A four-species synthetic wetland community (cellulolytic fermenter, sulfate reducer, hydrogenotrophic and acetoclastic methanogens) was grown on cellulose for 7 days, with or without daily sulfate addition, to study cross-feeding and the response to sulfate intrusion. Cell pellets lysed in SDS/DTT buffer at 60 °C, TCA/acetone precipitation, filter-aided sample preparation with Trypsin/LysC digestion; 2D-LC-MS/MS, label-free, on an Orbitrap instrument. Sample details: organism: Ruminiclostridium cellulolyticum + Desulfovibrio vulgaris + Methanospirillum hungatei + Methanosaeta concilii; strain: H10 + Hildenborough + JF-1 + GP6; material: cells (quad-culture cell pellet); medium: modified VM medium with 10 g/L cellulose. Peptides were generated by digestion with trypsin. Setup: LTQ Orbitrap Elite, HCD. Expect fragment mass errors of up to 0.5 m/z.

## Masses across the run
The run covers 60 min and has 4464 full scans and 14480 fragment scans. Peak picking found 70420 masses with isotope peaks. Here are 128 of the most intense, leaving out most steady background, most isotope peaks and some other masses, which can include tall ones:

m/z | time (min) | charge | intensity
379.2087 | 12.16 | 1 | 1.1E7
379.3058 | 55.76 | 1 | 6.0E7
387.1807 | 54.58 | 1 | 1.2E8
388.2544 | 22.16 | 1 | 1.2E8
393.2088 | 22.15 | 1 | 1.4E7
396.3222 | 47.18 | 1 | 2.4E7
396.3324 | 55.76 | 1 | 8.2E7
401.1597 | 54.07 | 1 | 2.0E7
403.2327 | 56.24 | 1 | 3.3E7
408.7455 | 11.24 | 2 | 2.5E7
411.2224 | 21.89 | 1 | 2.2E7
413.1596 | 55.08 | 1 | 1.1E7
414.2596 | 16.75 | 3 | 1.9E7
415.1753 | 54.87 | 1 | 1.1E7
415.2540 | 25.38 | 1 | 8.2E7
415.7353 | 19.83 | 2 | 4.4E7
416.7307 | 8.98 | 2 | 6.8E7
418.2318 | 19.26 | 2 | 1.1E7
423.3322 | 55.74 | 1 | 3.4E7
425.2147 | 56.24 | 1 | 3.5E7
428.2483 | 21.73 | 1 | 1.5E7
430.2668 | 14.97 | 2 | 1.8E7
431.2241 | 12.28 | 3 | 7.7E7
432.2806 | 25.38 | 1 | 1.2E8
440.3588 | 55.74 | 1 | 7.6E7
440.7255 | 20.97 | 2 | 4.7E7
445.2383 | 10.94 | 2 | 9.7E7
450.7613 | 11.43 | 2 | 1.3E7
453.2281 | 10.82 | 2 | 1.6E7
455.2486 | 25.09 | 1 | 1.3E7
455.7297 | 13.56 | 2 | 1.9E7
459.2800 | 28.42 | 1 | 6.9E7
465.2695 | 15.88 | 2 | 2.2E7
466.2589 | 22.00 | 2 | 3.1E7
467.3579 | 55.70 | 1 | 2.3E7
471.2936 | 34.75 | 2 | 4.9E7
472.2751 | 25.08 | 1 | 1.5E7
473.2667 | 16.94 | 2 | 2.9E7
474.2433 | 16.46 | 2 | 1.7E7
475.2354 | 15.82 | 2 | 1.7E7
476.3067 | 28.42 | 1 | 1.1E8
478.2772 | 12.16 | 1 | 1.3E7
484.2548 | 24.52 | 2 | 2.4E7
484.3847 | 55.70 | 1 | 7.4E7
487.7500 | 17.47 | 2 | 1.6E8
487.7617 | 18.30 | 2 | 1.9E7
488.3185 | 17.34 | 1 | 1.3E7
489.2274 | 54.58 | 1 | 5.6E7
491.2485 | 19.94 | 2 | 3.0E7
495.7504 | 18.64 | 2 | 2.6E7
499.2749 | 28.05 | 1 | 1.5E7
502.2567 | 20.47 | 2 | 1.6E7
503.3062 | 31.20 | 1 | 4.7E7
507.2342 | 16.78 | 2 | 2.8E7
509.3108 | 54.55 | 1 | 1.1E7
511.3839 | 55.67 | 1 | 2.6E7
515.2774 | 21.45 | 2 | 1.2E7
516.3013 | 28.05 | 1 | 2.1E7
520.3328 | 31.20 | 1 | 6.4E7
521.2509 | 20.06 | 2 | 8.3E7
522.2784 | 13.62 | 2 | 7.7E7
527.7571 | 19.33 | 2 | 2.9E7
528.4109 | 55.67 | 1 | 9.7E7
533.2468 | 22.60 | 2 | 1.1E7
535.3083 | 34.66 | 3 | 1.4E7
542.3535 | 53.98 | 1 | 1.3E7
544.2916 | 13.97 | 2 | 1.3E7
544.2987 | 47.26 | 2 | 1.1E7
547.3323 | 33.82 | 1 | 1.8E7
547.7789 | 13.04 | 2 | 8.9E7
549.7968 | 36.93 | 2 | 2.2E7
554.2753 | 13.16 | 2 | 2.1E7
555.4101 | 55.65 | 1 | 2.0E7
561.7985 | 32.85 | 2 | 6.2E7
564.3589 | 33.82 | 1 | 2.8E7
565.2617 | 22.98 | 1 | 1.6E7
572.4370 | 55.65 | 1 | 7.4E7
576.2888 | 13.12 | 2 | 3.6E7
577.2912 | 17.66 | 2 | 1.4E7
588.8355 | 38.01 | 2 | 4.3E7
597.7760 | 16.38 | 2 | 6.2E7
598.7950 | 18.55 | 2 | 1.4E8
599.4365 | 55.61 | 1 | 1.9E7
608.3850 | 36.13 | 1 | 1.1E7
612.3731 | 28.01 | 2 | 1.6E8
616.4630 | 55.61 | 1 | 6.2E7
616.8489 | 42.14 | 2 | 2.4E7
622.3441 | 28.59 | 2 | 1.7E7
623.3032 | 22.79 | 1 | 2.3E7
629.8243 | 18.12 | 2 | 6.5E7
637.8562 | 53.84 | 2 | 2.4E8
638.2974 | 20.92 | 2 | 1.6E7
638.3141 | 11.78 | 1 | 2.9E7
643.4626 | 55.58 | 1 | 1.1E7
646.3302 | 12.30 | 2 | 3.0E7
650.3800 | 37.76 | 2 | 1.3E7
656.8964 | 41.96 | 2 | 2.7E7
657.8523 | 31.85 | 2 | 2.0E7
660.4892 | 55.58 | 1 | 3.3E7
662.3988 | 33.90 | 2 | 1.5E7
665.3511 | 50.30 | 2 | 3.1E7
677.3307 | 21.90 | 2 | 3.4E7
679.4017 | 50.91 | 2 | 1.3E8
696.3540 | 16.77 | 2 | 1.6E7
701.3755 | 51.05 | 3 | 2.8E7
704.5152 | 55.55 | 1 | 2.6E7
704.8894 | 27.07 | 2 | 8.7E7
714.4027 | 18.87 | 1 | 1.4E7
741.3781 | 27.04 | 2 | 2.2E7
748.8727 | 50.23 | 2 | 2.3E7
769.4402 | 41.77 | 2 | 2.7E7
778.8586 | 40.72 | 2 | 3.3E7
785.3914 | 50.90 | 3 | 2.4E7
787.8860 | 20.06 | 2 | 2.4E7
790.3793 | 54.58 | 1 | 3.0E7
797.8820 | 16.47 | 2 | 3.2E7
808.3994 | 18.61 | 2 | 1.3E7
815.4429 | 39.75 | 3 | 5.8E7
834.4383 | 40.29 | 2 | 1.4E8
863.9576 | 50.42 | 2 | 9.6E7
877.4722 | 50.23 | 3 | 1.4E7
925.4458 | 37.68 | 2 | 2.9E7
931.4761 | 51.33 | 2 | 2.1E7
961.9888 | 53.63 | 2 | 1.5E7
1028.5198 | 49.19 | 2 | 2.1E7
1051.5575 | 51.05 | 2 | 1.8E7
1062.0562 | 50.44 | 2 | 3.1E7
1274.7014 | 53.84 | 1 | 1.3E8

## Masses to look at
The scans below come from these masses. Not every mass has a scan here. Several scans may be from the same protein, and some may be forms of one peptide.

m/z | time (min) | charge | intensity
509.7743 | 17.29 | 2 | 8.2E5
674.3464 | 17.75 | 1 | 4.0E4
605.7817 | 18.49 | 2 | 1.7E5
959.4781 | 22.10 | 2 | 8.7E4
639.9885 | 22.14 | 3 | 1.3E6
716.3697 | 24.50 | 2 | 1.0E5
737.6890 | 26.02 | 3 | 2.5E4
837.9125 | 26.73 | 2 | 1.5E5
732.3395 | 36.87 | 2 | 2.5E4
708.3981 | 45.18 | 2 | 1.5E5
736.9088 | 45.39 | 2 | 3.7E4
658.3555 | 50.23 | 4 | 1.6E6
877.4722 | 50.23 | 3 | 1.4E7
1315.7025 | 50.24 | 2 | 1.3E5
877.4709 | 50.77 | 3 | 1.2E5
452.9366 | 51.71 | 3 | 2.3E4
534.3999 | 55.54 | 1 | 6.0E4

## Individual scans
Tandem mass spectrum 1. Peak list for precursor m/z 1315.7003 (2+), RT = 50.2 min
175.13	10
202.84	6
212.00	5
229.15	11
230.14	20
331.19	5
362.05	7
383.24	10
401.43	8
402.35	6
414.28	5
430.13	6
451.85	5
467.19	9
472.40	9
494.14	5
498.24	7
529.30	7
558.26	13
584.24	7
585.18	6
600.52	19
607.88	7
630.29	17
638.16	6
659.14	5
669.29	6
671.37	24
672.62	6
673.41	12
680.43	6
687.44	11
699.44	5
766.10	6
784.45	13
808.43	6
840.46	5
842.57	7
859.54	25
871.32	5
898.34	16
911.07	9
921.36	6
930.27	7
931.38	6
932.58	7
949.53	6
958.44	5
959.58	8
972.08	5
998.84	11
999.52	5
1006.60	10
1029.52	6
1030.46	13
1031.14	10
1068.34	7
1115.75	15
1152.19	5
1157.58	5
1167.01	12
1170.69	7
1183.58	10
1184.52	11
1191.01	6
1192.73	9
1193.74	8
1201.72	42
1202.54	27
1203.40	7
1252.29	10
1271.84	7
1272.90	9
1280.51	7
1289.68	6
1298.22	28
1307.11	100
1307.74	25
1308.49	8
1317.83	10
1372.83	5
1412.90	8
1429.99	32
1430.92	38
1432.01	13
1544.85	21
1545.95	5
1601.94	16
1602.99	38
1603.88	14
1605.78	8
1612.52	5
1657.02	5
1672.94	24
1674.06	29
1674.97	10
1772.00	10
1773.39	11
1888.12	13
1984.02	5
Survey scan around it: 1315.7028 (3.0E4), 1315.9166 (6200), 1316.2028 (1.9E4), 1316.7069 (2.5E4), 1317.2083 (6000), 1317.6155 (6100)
Peak identities: y1 175.13; b2 229.15; b4-H2O or y3-H2O 383.24; y4 472.40; b5 529.30; y5 600.52; b6 630.29; y6 671.37; y7 784.45; b8-NH3 842.57; b8 859.54; b9 958.44; y9 998.84; b10 1029.52; y22++ or b23++ 1115.75; y11 1170.69; b12-H2O 1183.58; b12-NH3 1184.52; y24-H2O++ 1192.73; b12 or y24++ 1201.72; y12 1271.84; p-H2O++ 1307.11; y13 1372.83; y14-NH3 1412.90; y14 1429.99; y15 1544.85; y15 iso1 1545.95; y16 1601.94; y17 1672.94; y17 iso1 1674.06; y18 1772.00; y20-NH3 1984.02
Candidate: EVATKTNDVAGDGTTTATLLAQAIIR, probability 0.99
Protein: Chaperonin GroEL (groEL, B8I5W0)

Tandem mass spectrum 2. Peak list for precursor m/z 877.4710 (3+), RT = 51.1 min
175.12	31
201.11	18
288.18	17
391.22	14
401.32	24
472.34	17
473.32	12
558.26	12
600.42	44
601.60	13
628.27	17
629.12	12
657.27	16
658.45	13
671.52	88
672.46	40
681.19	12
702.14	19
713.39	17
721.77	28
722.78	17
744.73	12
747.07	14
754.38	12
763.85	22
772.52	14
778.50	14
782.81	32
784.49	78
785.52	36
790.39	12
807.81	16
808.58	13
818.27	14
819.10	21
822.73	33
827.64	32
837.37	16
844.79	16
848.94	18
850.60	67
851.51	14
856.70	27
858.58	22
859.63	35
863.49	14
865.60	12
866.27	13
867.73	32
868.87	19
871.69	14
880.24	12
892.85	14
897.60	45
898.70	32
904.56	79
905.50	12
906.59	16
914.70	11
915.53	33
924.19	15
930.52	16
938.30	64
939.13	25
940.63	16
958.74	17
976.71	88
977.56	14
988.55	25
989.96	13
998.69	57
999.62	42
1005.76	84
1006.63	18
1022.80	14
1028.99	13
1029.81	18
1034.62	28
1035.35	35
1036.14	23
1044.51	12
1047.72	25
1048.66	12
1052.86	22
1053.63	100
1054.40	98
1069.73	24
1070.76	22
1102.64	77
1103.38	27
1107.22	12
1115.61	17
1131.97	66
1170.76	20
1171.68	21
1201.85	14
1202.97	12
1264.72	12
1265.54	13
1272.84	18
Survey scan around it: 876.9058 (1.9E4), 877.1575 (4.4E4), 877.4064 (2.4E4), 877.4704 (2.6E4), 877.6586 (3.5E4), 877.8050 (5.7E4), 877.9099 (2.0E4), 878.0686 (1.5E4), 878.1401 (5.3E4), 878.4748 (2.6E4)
Same neutral mass as scan 1, at another charge. The peaks in common include that scan's y1, y4, y5, y6, y7, y9 and y11.
Peak identities: y1 175.12; y2 288.18; y3 401.32; y4 472.34; y5 600.42; y5 iso1 601.60; y6 671.52; y6 iso1 672.46; y7 784.49; y7 iso1 785.52; b18-H2O++ 858.58; b18++ 867.73; p-H2O+++ 871.69; y8 897.60; y8 iso1 898.70; b19++ 924.19; a9 930.52; y9 998.69; y9 iso1 999.62; y10 1069.73; b23++ or y22++ 1115.61; y11 1170.76; y24++ 1201.85
Candidate: EVATKTNDVAGDGTTTATLLAQAIIR, probability 0.99
Protein: Chaperonin GroEL (groEL, B8I5W0)

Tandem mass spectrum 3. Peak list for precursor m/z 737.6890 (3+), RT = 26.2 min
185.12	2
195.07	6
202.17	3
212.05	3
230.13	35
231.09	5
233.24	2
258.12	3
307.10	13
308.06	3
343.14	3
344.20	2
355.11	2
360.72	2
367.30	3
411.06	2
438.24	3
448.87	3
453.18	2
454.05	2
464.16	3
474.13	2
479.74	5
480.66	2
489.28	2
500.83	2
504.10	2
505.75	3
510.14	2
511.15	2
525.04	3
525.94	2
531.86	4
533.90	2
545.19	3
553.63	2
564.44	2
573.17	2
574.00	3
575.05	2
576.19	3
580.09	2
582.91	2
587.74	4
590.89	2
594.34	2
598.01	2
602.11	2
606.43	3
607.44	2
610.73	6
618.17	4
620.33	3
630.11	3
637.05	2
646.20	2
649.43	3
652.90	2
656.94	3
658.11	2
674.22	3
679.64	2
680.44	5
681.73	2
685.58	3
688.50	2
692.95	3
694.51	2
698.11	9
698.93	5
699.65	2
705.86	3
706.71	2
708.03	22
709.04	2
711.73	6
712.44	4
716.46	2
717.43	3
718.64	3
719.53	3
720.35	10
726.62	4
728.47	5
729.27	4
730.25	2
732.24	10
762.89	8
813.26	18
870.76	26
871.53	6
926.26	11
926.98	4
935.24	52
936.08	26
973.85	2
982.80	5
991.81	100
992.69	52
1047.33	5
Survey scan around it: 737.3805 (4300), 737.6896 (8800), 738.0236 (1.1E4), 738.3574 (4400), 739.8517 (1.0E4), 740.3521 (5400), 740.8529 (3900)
Peak identities: b2 230.13; b3 343.14; y17-H2O+++ 698.11; y13++ 813.26; y14++ 870.76; y15-H2O++ or y15-NH3++ 926.26; y15++ 935.24; y16++ 991.81
Candidate: TQIEDTTSDFDREKLQER, probability 0.99
Protein: Chaperonin GroEL (groEL, B8I5W0)

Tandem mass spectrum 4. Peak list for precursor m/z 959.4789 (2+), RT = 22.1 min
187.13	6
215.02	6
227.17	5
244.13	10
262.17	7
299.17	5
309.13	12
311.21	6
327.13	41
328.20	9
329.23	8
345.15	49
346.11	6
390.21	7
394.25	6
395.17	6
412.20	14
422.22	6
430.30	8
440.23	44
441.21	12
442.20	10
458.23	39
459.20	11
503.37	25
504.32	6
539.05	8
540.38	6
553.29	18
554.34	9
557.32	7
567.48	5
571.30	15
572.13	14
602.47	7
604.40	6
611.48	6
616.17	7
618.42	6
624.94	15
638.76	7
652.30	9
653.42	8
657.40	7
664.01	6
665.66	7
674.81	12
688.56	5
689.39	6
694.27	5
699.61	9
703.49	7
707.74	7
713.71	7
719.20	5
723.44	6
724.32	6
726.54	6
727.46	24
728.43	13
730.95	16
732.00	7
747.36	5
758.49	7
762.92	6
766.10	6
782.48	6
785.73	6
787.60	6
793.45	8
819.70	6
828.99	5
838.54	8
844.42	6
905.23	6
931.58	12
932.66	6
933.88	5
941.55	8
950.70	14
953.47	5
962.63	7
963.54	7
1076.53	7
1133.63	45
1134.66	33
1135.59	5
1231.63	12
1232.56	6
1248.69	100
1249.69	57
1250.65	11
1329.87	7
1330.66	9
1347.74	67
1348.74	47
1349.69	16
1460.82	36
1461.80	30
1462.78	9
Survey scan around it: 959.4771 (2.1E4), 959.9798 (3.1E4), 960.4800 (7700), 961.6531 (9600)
Peak identities: b2-NH3 227.17; b2 244.13; y2 262.17; b3-H2O 327.13; b3 345.15; y3 390.21; a4 430.30; b4-H2O 440.23; b4 458.23; b4 iso1 459.20; y4 503.37; y4 iso1 504.32; b5-H2O 553.29; y11++ 567.48; b5 571.30; y5 618.42; y12++ 624.94; b6-H2O 652.30; y14++ 730.95; y6 747.36; y15++ 787.60; p-H2O++ 950.70; y9 962.63; y10 1076.53; y11 1133.63; y11 iso1 1134.66; y12-NH3 1231.63; y12-NH3 iso1 1232.56; y12 1248.69; y12 iso1 1249.69; y13-NH3 1330.66; y13 1347.74; y13 iso1 1348.74; y14 1460.82; y14 iso1 1461.80
Candidate: ENTIIVDGNGSAEDIKSR, probability 0.99
Protein: Chaperonin GroEL (groEL, B8I5W0)

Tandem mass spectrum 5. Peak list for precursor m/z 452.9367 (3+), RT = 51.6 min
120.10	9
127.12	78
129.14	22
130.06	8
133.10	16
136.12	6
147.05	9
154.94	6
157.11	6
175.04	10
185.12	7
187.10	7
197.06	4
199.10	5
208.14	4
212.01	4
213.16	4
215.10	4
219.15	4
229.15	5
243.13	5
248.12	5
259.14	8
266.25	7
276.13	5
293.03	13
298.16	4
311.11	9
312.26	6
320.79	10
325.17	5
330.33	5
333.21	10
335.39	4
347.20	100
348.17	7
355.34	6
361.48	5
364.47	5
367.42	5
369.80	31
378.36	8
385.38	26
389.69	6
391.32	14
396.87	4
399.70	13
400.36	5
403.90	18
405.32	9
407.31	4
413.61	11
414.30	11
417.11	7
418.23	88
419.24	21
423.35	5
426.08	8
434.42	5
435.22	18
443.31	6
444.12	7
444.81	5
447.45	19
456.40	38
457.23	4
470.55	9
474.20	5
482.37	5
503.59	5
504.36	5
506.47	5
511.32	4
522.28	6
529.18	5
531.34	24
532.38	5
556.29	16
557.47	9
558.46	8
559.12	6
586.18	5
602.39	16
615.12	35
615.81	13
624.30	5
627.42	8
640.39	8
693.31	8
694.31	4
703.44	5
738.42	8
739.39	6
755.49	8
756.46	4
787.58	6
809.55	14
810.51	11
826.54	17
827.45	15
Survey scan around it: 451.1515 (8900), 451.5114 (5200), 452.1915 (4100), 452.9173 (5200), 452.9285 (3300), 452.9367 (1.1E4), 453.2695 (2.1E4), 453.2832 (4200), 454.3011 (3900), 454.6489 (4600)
Peak identities: y1-H2O 157.11; y1 175.04; y2 276.13; b5++ 320.79; y3 347.20; y4 418.23; y4 iso1 419.24; b8++ 470.55; b4 511.32; y5 531.34; y6 602.39; y11++ 615.12; b5 640.39; b6 755.49; b6 iso1 756.46; b7 826.54
Candidate: KLRIEDALAATR, probability 0.99
Protein: Chaperonin GroEL (groEL, B8I5W0)

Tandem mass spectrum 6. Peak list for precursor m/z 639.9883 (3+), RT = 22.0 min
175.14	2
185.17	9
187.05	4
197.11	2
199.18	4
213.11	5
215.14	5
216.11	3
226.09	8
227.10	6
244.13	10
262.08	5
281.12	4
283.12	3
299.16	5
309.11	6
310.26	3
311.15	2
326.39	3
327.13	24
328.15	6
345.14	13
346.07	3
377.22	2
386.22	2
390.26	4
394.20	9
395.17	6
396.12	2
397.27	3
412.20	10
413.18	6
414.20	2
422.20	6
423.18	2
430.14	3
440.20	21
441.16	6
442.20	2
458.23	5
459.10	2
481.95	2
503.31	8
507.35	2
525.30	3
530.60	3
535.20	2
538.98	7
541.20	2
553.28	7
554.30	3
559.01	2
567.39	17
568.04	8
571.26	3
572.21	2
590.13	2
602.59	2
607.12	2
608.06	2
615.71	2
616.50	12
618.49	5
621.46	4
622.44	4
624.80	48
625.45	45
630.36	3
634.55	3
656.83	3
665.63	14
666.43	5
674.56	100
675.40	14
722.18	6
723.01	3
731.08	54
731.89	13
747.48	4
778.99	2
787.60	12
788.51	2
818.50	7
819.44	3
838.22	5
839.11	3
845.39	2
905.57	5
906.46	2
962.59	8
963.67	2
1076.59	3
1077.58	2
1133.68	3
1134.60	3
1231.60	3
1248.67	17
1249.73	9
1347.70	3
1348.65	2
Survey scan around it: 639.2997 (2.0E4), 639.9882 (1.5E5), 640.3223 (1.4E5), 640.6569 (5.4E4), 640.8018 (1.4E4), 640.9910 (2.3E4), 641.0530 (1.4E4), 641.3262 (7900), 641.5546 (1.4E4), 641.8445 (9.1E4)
The same neutral mass as scan 4, at another charge and at about the same time. Shared peaks include that scan's y10, y11, y11++, y12, y12++, y13, y14++ and y15++.
Peak identities: y1 175.14; b2-H2O 226.09; b2 244.13; y2 262.08; b3-H2O 327.13; b3 345.14; y3 390.26; b4-H2O 440.20; b4-H2O iso1 441.16; b4 458.23; b4 iso1 459.10; y4 503.31; y10++ 538.98; y11++ 567.39; b5 571.26; y5 618.49; y12++ 624.80; y13-H2O++ 665.63; y13++ 674.56; y14++ 731.08; y6 747.48; y15++ 787.60; y7 818.50; y7 iso1 819.44; y8 905.57; y8 iso1 906.46; y9 962.59; y9 iso1 963.67; y10 1076.59; y10 iso1 1077.58; y11 1133.68; y12-NH3 1231.60; y12 1248.67; y12 iso1 1249.73; y13 1347.70; y13 iso1 1348.65
Candidate: ENTIIVDGNGSAEDIKSR, probability 0.99
Protein: Chaperonin GroEL (groEL, B8I5W0)

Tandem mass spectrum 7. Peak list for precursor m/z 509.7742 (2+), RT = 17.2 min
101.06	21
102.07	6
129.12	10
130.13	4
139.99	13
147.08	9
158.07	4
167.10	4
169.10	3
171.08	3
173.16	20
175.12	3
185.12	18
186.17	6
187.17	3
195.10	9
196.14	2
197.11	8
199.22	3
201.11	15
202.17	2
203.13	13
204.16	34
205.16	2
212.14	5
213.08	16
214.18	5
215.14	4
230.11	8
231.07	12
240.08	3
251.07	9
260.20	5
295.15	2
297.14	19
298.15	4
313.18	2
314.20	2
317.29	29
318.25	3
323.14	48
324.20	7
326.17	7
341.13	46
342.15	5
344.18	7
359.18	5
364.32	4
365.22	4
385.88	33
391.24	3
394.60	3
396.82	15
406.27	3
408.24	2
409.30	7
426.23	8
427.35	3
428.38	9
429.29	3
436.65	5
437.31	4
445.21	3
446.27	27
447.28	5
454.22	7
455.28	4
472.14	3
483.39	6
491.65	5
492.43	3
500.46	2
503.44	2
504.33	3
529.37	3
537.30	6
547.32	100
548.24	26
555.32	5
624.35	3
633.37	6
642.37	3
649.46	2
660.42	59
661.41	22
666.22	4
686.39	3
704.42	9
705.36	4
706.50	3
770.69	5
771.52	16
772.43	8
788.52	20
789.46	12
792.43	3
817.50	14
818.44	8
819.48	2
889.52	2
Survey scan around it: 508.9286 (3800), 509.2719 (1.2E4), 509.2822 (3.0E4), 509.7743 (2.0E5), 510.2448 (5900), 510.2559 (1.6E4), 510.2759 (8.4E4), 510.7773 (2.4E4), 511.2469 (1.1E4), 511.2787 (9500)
Peak identities: y1-H2O 129.12; y1 147.08; a2 203.13; y2 204.16; b2-H2O 213.08; b2 231.07; y3 317.29; b3-H2O 341.13; b3 359.18; y7-H2O++ 385.88; y4 446.27; y4 iso1 447.28; b4-H2O 454.22; y5-H2O 529.37; y5 547.32; y5 iso1 548.24; b5-H2O 555.32; y6-H2O 642.37; y6 660.42; y6 iso1 661.41; y7-NH3 771.52; y7-NH3 iso1 772.43; y7 788.52; y7 iso1 789.46; y8 889.52
Candidate: ETQITQ[Deamidated]LGK, probability 0.98
Protein: Chaperonin GroEL (groEL, B8I5W0)

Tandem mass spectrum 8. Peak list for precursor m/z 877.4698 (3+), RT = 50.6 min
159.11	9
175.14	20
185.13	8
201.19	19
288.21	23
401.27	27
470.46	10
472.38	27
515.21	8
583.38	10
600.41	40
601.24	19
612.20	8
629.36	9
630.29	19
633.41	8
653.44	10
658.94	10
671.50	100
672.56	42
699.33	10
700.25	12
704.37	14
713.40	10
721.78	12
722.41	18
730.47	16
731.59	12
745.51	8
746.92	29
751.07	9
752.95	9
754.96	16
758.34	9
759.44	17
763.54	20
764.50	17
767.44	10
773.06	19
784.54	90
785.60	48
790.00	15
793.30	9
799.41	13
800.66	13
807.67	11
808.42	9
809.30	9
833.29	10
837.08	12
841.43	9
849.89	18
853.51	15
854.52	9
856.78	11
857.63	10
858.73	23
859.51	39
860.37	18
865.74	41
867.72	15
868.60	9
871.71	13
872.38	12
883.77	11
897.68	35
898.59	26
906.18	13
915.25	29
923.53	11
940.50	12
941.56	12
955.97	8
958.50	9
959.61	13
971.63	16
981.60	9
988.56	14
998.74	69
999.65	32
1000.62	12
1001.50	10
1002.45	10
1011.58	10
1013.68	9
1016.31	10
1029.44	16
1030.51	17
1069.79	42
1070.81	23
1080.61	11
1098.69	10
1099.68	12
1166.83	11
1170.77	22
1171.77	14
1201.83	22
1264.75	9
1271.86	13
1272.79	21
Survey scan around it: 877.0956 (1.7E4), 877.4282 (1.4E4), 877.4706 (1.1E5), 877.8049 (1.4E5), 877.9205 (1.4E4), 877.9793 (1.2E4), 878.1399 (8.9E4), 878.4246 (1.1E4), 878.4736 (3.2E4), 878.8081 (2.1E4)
The same neutral mass as scan 1, in a different charge state and at about the same time. Recurring here: scan 1's y1, y4, y5, y6, y7, y9, y11 and y12.
Peak identities: y1 175.14; y2 288.21; b4 or y3 401.27; y4 472.38; y5-NH3 583.38; y5 600.41; y5 iso1 601.24; y6-H2O 653.44; y6 671.50; y6 iso1 672.56; y7 784.54; y7 iso1 785.60; y17++ 837.08; b8-H2O 841.43; b8 859.51; b8 iso1 860.37; b18++ 867.72; p-H2O+++ 871.71; y8 897.68; b9-H2O 940.50; b9-NH3 941.56; b9 958.50; y9 998.74; y9 iso1 999.65; b10-H2O 1011.58; b21++ 1016.31; y10 1069.79; y10 iso1 1070.81; y11 1170.77; y11 iso1 1171.77; y24++ 1201.83; y12 1271.86
Candidate: EVATKTNDVAGDGTTTATLLAQAIIR, probability 0.99
Protein: Chaperonin GroEL (groEL, B8I5W0)

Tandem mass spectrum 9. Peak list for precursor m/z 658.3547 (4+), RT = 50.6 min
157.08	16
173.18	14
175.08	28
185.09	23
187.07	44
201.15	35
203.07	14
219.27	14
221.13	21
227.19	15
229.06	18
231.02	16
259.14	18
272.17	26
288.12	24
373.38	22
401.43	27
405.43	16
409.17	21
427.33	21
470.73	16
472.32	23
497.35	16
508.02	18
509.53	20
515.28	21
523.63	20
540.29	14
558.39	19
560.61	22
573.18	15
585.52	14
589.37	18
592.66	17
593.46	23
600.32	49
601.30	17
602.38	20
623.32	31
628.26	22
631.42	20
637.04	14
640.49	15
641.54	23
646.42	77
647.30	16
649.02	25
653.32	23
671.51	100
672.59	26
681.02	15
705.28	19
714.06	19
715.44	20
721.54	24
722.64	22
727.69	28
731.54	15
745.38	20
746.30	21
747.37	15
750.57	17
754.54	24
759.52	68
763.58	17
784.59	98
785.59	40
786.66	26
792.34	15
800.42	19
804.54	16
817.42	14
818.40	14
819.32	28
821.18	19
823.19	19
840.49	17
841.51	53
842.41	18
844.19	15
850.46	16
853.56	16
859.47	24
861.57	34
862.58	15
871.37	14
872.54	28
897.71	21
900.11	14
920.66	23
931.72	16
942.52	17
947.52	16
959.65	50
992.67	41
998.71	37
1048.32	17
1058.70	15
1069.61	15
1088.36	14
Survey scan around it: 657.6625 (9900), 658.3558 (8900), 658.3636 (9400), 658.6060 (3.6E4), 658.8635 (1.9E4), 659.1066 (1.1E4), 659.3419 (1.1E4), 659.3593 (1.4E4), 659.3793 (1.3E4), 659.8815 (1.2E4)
Same neutral mass as scan 2, at another charge. The peaks in common include scan 2's y2, y3, y4, y5, y6, y7, y8 and y9.
Peak identities: y1 175.08; a2 201.15; b2 229.06; a3 272.17; y2 288.12; y3 401.43; y4 472.32; y5 600.32; y5 iso1 601.30; y6 671.51; y6 iso1 672.59; y14++ 715.44; y7 784.59; y7 iso1 785.59; b8-H2O 841.51; b8-H2O iso1 842.41; b8 859.47; y8 897.71; y9 998.71; y10 or b11-NH3 1069.61
Candidate: EVATKTNDVAGDGTTTATLLAQAIIR, probability 0.99
Protein: Chaperonin GroEL (groEL, B8I5W0)

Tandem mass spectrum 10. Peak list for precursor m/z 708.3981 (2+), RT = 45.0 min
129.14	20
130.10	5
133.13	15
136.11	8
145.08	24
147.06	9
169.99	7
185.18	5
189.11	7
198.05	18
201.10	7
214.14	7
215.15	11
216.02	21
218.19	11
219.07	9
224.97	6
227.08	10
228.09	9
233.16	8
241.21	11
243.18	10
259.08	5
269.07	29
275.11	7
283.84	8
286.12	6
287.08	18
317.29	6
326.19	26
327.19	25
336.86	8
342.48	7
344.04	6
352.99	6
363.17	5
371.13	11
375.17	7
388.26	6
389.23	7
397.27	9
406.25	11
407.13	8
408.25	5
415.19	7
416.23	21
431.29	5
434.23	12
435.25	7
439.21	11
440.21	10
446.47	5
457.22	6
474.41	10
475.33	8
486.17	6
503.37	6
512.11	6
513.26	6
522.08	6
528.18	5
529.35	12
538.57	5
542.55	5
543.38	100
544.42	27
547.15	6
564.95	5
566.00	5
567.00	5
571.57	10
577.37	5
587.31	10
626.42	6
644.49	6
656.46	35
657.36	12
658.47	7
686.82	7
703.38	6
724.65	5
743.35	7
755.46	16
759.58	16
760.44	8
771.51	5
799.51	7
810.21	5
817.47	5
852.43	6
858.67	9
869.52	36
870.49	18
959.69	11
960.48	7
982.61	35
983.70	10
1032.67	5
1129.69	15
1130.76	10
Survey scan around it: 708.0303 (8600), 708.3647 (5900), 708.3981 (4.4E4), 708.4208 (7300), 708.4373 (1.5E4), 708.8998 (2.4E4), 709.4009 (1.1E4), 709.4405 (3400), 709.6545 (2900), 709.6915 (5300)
Peak identities: y1-H2O 129.14; y1 147.06; b3-H2O 198.05; y2-NH3 201.10; b3 216.02; y2 218.19; a4 259.08; b4-H2O 269.07; b4 287.08; y3 317.29; a5 406.25; b5-H2O 416.23; b5 434.23; b6-H2O 529.35; y5 543.38; y5 iso1 544.42; y6 656.46; y6 iso1 657.36; b8-NH3 743.35; y7 755.46; y8 869.52; y8 iso1 870.49; y9 982.61; y9 iso1 983.70; y10 1129.69; y10 iso1 1130.76
Candidate: GGTAFINVIPEVAK, probability 0.99
Protein: Chaperonin GroEL (groEL, B8I5W0)

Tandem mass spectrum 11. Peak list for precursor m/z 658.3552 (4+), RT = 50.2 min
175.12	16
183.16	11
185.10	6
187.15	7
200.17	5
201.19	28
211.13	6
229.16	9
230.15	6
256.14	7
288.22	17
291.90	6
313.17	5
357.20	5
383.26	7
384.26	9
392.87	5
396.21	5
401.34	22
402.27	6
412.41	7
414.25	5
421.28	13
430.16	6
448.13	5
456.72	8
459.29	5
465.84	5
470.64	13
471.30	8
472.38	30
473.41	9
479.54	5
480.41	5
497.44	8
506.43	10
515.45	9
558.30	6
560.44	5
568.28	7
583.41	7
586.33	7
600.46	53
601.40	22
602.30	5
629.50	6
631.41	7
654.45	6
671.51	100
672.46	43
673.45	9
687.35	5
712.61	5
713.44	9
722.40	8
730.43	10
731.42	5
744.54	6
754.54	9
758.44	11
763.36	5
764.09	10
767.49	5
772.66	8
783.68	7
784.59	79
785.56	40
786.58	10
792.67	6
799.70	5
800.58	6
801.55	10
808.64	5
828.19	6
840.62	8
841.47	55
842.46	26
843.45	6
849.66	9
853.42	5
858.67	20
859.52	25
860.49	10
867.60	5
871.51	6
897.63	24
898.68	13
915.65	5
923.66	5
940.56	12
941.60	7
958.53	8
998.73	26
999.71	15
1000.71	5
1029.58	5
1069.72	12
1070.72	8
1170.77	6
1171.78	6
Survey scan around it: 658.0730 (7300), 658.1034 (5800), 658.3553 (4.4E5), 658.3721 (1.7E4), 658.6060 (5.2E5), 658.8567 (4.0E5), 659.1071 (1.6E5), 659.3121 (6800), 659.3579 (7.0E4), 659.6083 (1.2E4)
Same neutral mass as scan 2, in a different charge state. Shared peaks include that scan's y4, y5, y6, y7, y8, y9, y10 and y11.
Peak identities: y1 175.12; a2 or y3++ 201.19; b2-H2O 211.13; b2 229.16; y2 288.22; y3 401.34; y3 iso1 402.27; y4 472.38; y4 iso1 473.41; b10++ 515.45; y5-NH3 583.41; y5 600.46; y6-NH3 654.45; y6 671.51; y6 iso1 672.46; b7 744.54; y15-H2O++ 764.09; y7-NH3 767.49; y7 784.59; y7 iso1 785.56; y16++ or y24+++ 801.55; b8-H2O 841.47; b18-H2O++ 858.67; b8 859.52; b8 iso1 860.49; b18++ 867.60; y8 897.63; y8 iso1 898.68; b9-H2O 940.56; b9 958.53; y9 998.73; y9 iso1 999.71; b10 1029.58; y10 1069.72; y10 iso1 1070.72; y11 1170.77
Candidate: EVATKTNDVAGDGTTTATLLAQAIIR, probability 0.99
Protein: Chaperonin GroEL (groEL, B8I5W0)

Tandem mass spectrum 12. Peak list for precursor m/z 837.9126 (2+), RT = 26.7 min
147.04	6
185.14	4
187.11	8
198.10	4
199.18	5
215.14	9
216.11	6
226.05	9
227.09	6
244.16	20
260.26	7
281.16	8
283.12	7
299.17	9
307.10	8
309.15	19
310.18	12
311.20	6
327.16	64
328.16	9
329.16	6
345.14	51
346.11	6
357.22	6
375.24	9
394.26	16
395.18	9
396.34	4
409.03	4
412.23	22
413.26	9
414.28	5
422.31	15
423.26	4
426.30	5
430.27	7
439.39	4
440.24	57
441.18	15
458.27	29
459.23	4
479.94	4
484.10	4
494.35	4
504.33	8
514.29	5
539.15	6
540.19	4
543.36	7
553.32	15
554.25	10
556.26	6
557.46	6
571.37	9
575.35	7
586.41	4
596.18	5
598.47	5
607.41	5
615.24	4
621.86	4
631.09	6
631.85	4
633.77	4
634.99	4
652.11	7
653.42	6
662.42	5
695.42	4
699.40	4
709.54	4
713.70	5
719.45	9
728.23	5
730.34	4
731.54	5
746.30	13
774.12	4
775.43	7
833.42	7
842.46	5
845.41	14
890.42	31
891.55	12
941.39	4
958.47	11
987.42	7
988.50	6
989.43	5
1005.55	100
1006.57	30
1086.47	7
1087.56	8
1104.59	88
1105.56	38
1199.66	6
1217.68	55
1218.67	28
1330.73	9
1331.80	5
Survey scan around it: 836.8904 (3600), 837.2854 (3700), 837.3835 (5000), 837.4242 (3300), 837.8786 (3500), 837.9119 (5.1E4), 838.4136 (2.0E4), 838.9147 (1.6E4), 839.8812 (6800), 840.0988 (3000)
Against scan 6, the neutral mass is about 243.13 Da lighter. Shared peaks include that scan's b2, b3, b4 and b5. Moved by the same mass: scan 6's y3 to 147.04 (y1 here), y4 to 260.26 (y2 here), y5 to 375.24 (y3 here), y6 to 504.33 (y4 here), y7 to 575.35 (y5 here).
Peak identities: y1 147.04; b2-H2O 226.05; b2 244.16; y2 260.26; b3-H2O 327.16; b3 345.14; y3-H2O 357.22; y3 375.24; a4 430.27; b4-H2O 440.24; b4 458.27; b4 iso1 459.23; y4 504.33; a5 543.36; b5-H2O 553.32; b5 571.37; y5 575.35; b6-NH3 653.42; y6 662.42; y7 719.45; y8 833.42; b8 842.46; y9 890.42; y9 iso1 891.55; y10-H2O 987.42; y10 1005.55; y10 iso1 1006.57; y11-H2O 1086.47; y11-NH3 1087.56; y11 1104.59; y11 iso1 1105.56; y12-H2O 1199.66; y12 1217.68; y12 iso1 1218.67; y13 1330.73; y13 iso1 1331.80
Candidate: ENTIIVDGNGSAEDIK, probability 0.99
Protein: Chaperonin GroEL (groEL, B8I5W0)

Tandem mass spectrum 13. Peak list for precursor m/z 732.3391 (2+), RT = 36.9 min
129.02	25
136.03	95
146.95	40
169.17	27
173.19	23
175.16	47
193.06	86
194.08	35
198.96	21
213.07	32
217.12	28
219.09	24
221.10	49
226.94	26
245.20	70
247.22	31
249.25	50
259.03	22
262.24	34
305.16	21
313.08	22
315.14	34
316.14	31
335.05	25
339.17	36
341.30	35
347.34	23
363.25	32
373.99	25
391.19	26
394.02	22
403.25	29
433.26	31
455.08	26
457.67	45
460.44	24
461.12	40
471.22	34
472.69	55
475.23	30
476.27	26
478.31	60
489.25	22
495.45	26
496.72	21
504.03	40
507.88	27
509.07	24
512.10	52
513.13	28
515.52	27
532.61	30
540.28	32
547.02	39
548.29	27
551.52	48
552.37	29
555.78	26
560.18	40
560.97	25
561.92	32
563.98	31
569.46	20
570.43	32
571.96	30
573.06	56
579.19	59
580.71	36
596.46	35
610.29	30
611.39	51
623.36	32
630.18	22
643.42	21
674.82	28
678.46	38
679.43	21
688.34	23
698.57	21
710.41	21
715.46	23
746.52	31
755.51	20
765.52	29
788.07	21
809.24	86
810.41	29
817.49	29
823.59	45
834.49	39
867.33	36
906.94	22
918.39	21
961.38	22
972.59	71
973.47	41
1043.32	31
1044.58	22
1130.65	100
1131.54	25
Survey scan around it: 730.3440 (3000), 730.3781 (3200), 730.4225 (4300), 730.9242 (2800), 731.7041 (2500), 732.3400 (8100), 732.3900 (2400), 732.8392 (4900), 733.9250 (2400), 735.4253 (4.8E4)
Peak identities: y1-H2O 129.02; immonium Y 136.03; y1 146.95; a2 193.06; b2 221.10; y2 262.24; y3 363.25; b4-H2O 403.25; y4 478.31; y5 579.19; y6 678.46; y6 iso1 679.43; y7 809.24; y7 iso1 810.41; y8 972.59; y8 iso1 973.47; y9 1043.32; y10 1130.65; y10 iso1 1131.54
Candidate: GYLSAYMVTDTDK, probability 0.99
Protein: Chaperonin GroEL (groEL, B8I5W0)

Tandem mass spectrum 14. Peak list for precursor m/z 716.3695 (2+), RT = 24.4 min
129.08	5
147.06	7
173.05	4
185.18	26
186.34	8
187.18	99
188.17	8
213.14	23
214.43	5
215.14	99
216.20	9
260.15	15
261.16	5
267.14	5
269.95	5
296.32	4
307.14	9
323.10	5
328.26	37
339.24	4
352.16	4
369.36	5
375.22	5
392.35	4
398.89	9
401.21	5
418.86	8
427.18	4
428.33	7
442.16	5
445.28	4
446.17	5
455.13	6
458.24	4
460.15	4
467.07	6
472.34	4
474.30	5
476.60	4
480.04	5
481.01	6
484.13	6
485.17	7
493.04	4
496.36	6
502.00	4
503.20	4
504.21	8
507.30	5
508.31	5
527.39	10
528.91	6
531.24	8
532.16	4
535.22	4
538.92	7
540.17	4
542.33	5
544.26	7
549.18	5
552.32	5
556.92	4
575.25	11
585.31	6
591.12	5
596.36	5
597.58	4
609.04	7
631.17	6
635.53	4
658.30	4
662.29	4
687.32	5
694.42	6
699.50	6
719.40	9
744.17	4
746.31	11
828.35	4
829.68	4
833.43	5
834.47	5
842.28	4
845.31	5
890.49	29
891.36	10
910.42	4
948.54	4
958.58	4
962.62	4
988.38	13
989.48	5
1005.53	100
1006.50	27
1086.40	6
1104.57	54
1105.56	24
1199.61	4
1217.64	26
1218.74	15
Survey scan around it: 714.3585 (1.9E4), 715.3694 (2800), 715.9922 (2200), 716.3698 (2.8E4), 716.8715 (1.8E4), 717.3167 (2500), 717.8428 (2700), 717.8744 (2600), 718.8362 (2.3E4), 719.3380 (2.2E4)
Against scan 12, this peptide measures about 243.09 Da lighter. Recurring here: that scan's y5, y6, y7, y8, y9, y10, y11 and y12. Shifted by that mass: that scan's b4 to 215.14 (b2 here), b5 to 328.26 (b3 here).
Peak identities: y1 147.06; a2 187.18; b2 215.14; y2 260.15; b3 328.26; y3 375.22; y4 504.21; b5 542.33; y5 575.25; y6 662.29; y7 719.40; y8 833.43; y9 890.49; y9 iso1 891.36; b10-H2O 910.42; y10-NH3 988.38; y10-NH3 iso1 989.48; y10 1005.53; y10 iso1 1006.50; y11 1104.57; y11 iso1 1105.56; y12-H2O 1199.61; y12 1217.64; y12 iso1 1218.74
Candidate: TIIVDGNGSAEDIK, probability 0.99
Protein: Chaperonin GroEL (groEL, B8I5W0)

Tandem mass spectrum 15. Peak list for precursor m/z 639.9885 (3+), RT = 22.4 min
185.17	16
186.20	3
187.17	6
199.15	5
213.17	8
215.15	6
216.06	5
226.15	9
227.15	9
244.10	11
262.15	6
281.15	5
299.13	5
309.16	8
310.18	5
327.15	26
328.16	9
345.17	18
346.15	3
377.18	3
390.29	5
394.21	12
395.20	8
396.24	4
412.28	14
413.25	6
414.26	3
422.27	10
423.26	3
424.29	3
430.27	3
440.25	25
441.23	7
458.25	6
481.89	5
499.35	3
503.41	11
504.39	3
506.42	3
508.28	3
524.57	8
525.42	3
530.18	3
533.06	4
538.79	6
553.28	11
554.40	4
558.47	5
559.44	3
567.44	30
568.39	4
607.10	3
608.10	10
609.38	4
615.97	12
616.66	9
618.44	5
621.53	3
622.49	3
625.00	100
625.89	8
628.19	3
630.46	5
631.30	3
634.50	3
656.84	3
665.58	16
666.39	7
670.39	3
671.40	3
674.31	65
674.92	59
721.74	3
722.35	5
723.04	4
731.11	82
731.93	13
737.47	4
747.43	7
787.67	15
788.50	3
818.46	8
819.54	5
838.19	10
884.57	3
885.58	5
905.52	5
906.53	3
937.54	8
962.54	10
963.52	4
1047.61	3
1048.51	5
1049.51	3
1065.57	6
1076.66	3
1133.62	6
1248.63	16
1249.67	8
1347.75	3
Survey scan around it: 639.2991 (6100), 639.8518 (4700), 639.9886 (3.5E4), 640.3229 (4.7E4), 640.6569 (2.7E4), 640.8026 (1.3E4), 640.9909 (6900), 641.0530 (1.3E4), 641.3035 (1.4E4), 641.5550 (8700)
The same neutral mass as scan 4, in a different charge state and at about the same time. Shared peaks include scan 4's y10, y11, y11++, y12, y12++, y13, y14++ and y15++.
Peak identities: b2-H2O 226.15; b2-NH3 227.15; b2 244.10; y2 262.15; b3-H2O 327.15; b3 345.17; y3 390.29; b4-H2O 440.25; b4 458.25; y4 503.41; y4 iso1 504.39; y10++ 538.79; y11++ 567.44; y12-H2O++ 615.97; y5 618.44; y12++ 625.00; y13-H2O++ 665.58; b6 670.39; y13++ 674.31; y14++ 731.11; y6 747.43; y15++ 787.67; y7 818.46; y7 iso1 819.54; y16++ 838.19; y8 905.52; y8 iso1 906.53; y9 962.54; y9 iso1 963.52; y10 1076.66; y11 1133.62; y12 1248.63; y12 iso1 1249.67; y13 1347.75
Candidate: ENTIIVDGNGSAEDIKSR, probability 0.99
Protein: Chaperonin GroEL (groEL, B8I5W0)

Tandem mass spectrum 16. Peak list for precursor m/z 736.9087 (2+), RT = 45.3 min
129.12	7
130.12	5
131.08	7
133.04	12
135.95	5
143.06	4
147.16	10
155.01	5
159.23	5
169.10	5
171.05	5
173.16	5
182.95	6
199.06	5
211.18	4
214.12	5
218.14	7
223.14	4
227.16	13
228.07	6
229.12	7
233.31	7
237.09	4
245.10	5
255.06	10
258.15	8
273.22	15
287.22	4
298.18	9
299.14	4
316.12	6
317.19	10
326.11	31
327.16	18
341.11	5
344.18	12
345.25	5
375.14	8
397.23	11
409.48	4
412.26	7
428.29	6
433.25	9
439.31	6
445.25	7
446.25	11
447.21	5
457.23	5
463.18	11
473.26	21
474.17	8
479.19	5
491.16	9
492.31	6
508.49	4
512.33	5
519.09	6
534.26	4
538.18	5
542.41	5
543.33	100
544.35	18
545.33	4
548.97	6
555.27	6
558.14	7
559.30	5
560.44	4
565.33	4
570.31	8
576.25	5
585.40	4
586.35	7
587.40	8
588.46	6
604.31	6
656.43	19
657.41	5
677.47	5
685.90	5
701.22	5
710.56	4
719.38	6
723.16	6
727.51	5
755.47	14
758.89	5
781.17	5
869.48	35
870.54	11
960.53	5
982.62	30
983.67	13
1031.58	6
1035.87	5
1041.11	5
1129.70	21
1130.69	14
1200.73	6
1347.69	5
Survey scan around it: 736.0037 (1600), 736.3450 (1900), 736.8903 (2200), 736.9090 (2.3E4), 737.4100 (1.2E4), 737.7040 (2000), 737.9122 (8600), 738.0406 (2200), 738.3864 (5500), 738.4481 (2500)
Against scan 10, the neutral mass is about 57.02 Da heavier. Recurring here: that scan's y2, y3, y5, y6, y7, y8, y9 and y10. Moved by the same mass: that scan's b3 to 273.22 (b4 here), b4 to 344.18 (b5 here), b5 to 491.16 (b6 here).
Peak identities: y1-H2O 129.12; y1 147.16; y2 218.14; a4 245.10; b4-H2O 255.06; b4 273.22; a5 316.12; y3 317.19; b5-H2O 326.11; b5 344.18; y4-H2O 428.29; y4 446.25; a6 463.18; b6-H2O 473.26; b6-H2O iso1 474.17; b6 491.16; y5 543.33; y5 iso1 544.35; y10++ 565.33; b7-H2O 586.35; b7 604.31; y6 656.43; y6 iso1 657.41; y7 755.47; y8 869.48; y8 iso1 870.54; y9 982.62; y9 iso1 983.67; y10 1129.70; y10 iso1 1130.69; y11 1200.73
Candidate: GGGTAFINVIPEVAK, probability 0.99
Protein: Chaperonin GroEL (groEL, B8I5W0)

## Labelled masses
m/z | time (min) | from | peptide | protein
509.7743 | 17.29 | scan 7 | ETQITQ[Deamidated]LGK | groEL
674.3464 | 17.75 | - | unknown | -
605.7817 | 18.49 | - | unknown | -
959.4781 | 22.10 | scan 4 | ENTIIVDGNGSAEDIKSR | groEL
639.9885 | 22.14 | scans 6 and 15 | ENTIIVDGNGSAEDIKSR | groEL
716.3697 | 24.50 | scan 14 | TIIVDGNGSAEDIK | groEL
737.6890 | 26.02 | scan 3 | TQIEDTTSDFDREKLQER | groEL
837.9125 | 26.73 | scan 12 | ENTIIVDGNGSAEDIK | groEL
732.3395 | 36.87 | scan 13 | GYLSAYMVTDTDK | groEL
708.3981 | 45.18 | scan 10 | GGTAFINVIPEVAK | groEL
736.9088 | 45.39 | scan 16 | GGGTAFINVIPEVAK | groEL
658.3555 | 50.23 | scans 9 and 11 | EVATKTNDVAGDGTTTATLLAQAIIR | groEL
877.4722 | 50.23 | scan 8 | EVATKTNDVAGDGTTTATLLAQAIIR | groEL
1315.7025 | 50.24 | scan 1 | EVATKTNDVAGDGTTTATLLAQAIIR | groEL
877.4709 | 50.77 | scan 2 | EVATKTNDVAGDGTTTATLLAQAIIR | groEL
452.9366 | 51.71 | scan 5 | KLRIEDALAATR | groEL
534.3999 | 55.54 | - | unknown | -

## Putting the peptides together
- Scans 1, 2, 3, 4, 5, 6, 7, 8, 9, 10, 11, 12, 13, 14, 15 and 16: 10 peptides of Chaperonin GroEL (groEL, B8I5W0). These scans cover residues 75-100, 196-208, 309-317, 326-343, 349-366, 391-402 and 412-426 of its 543 residues.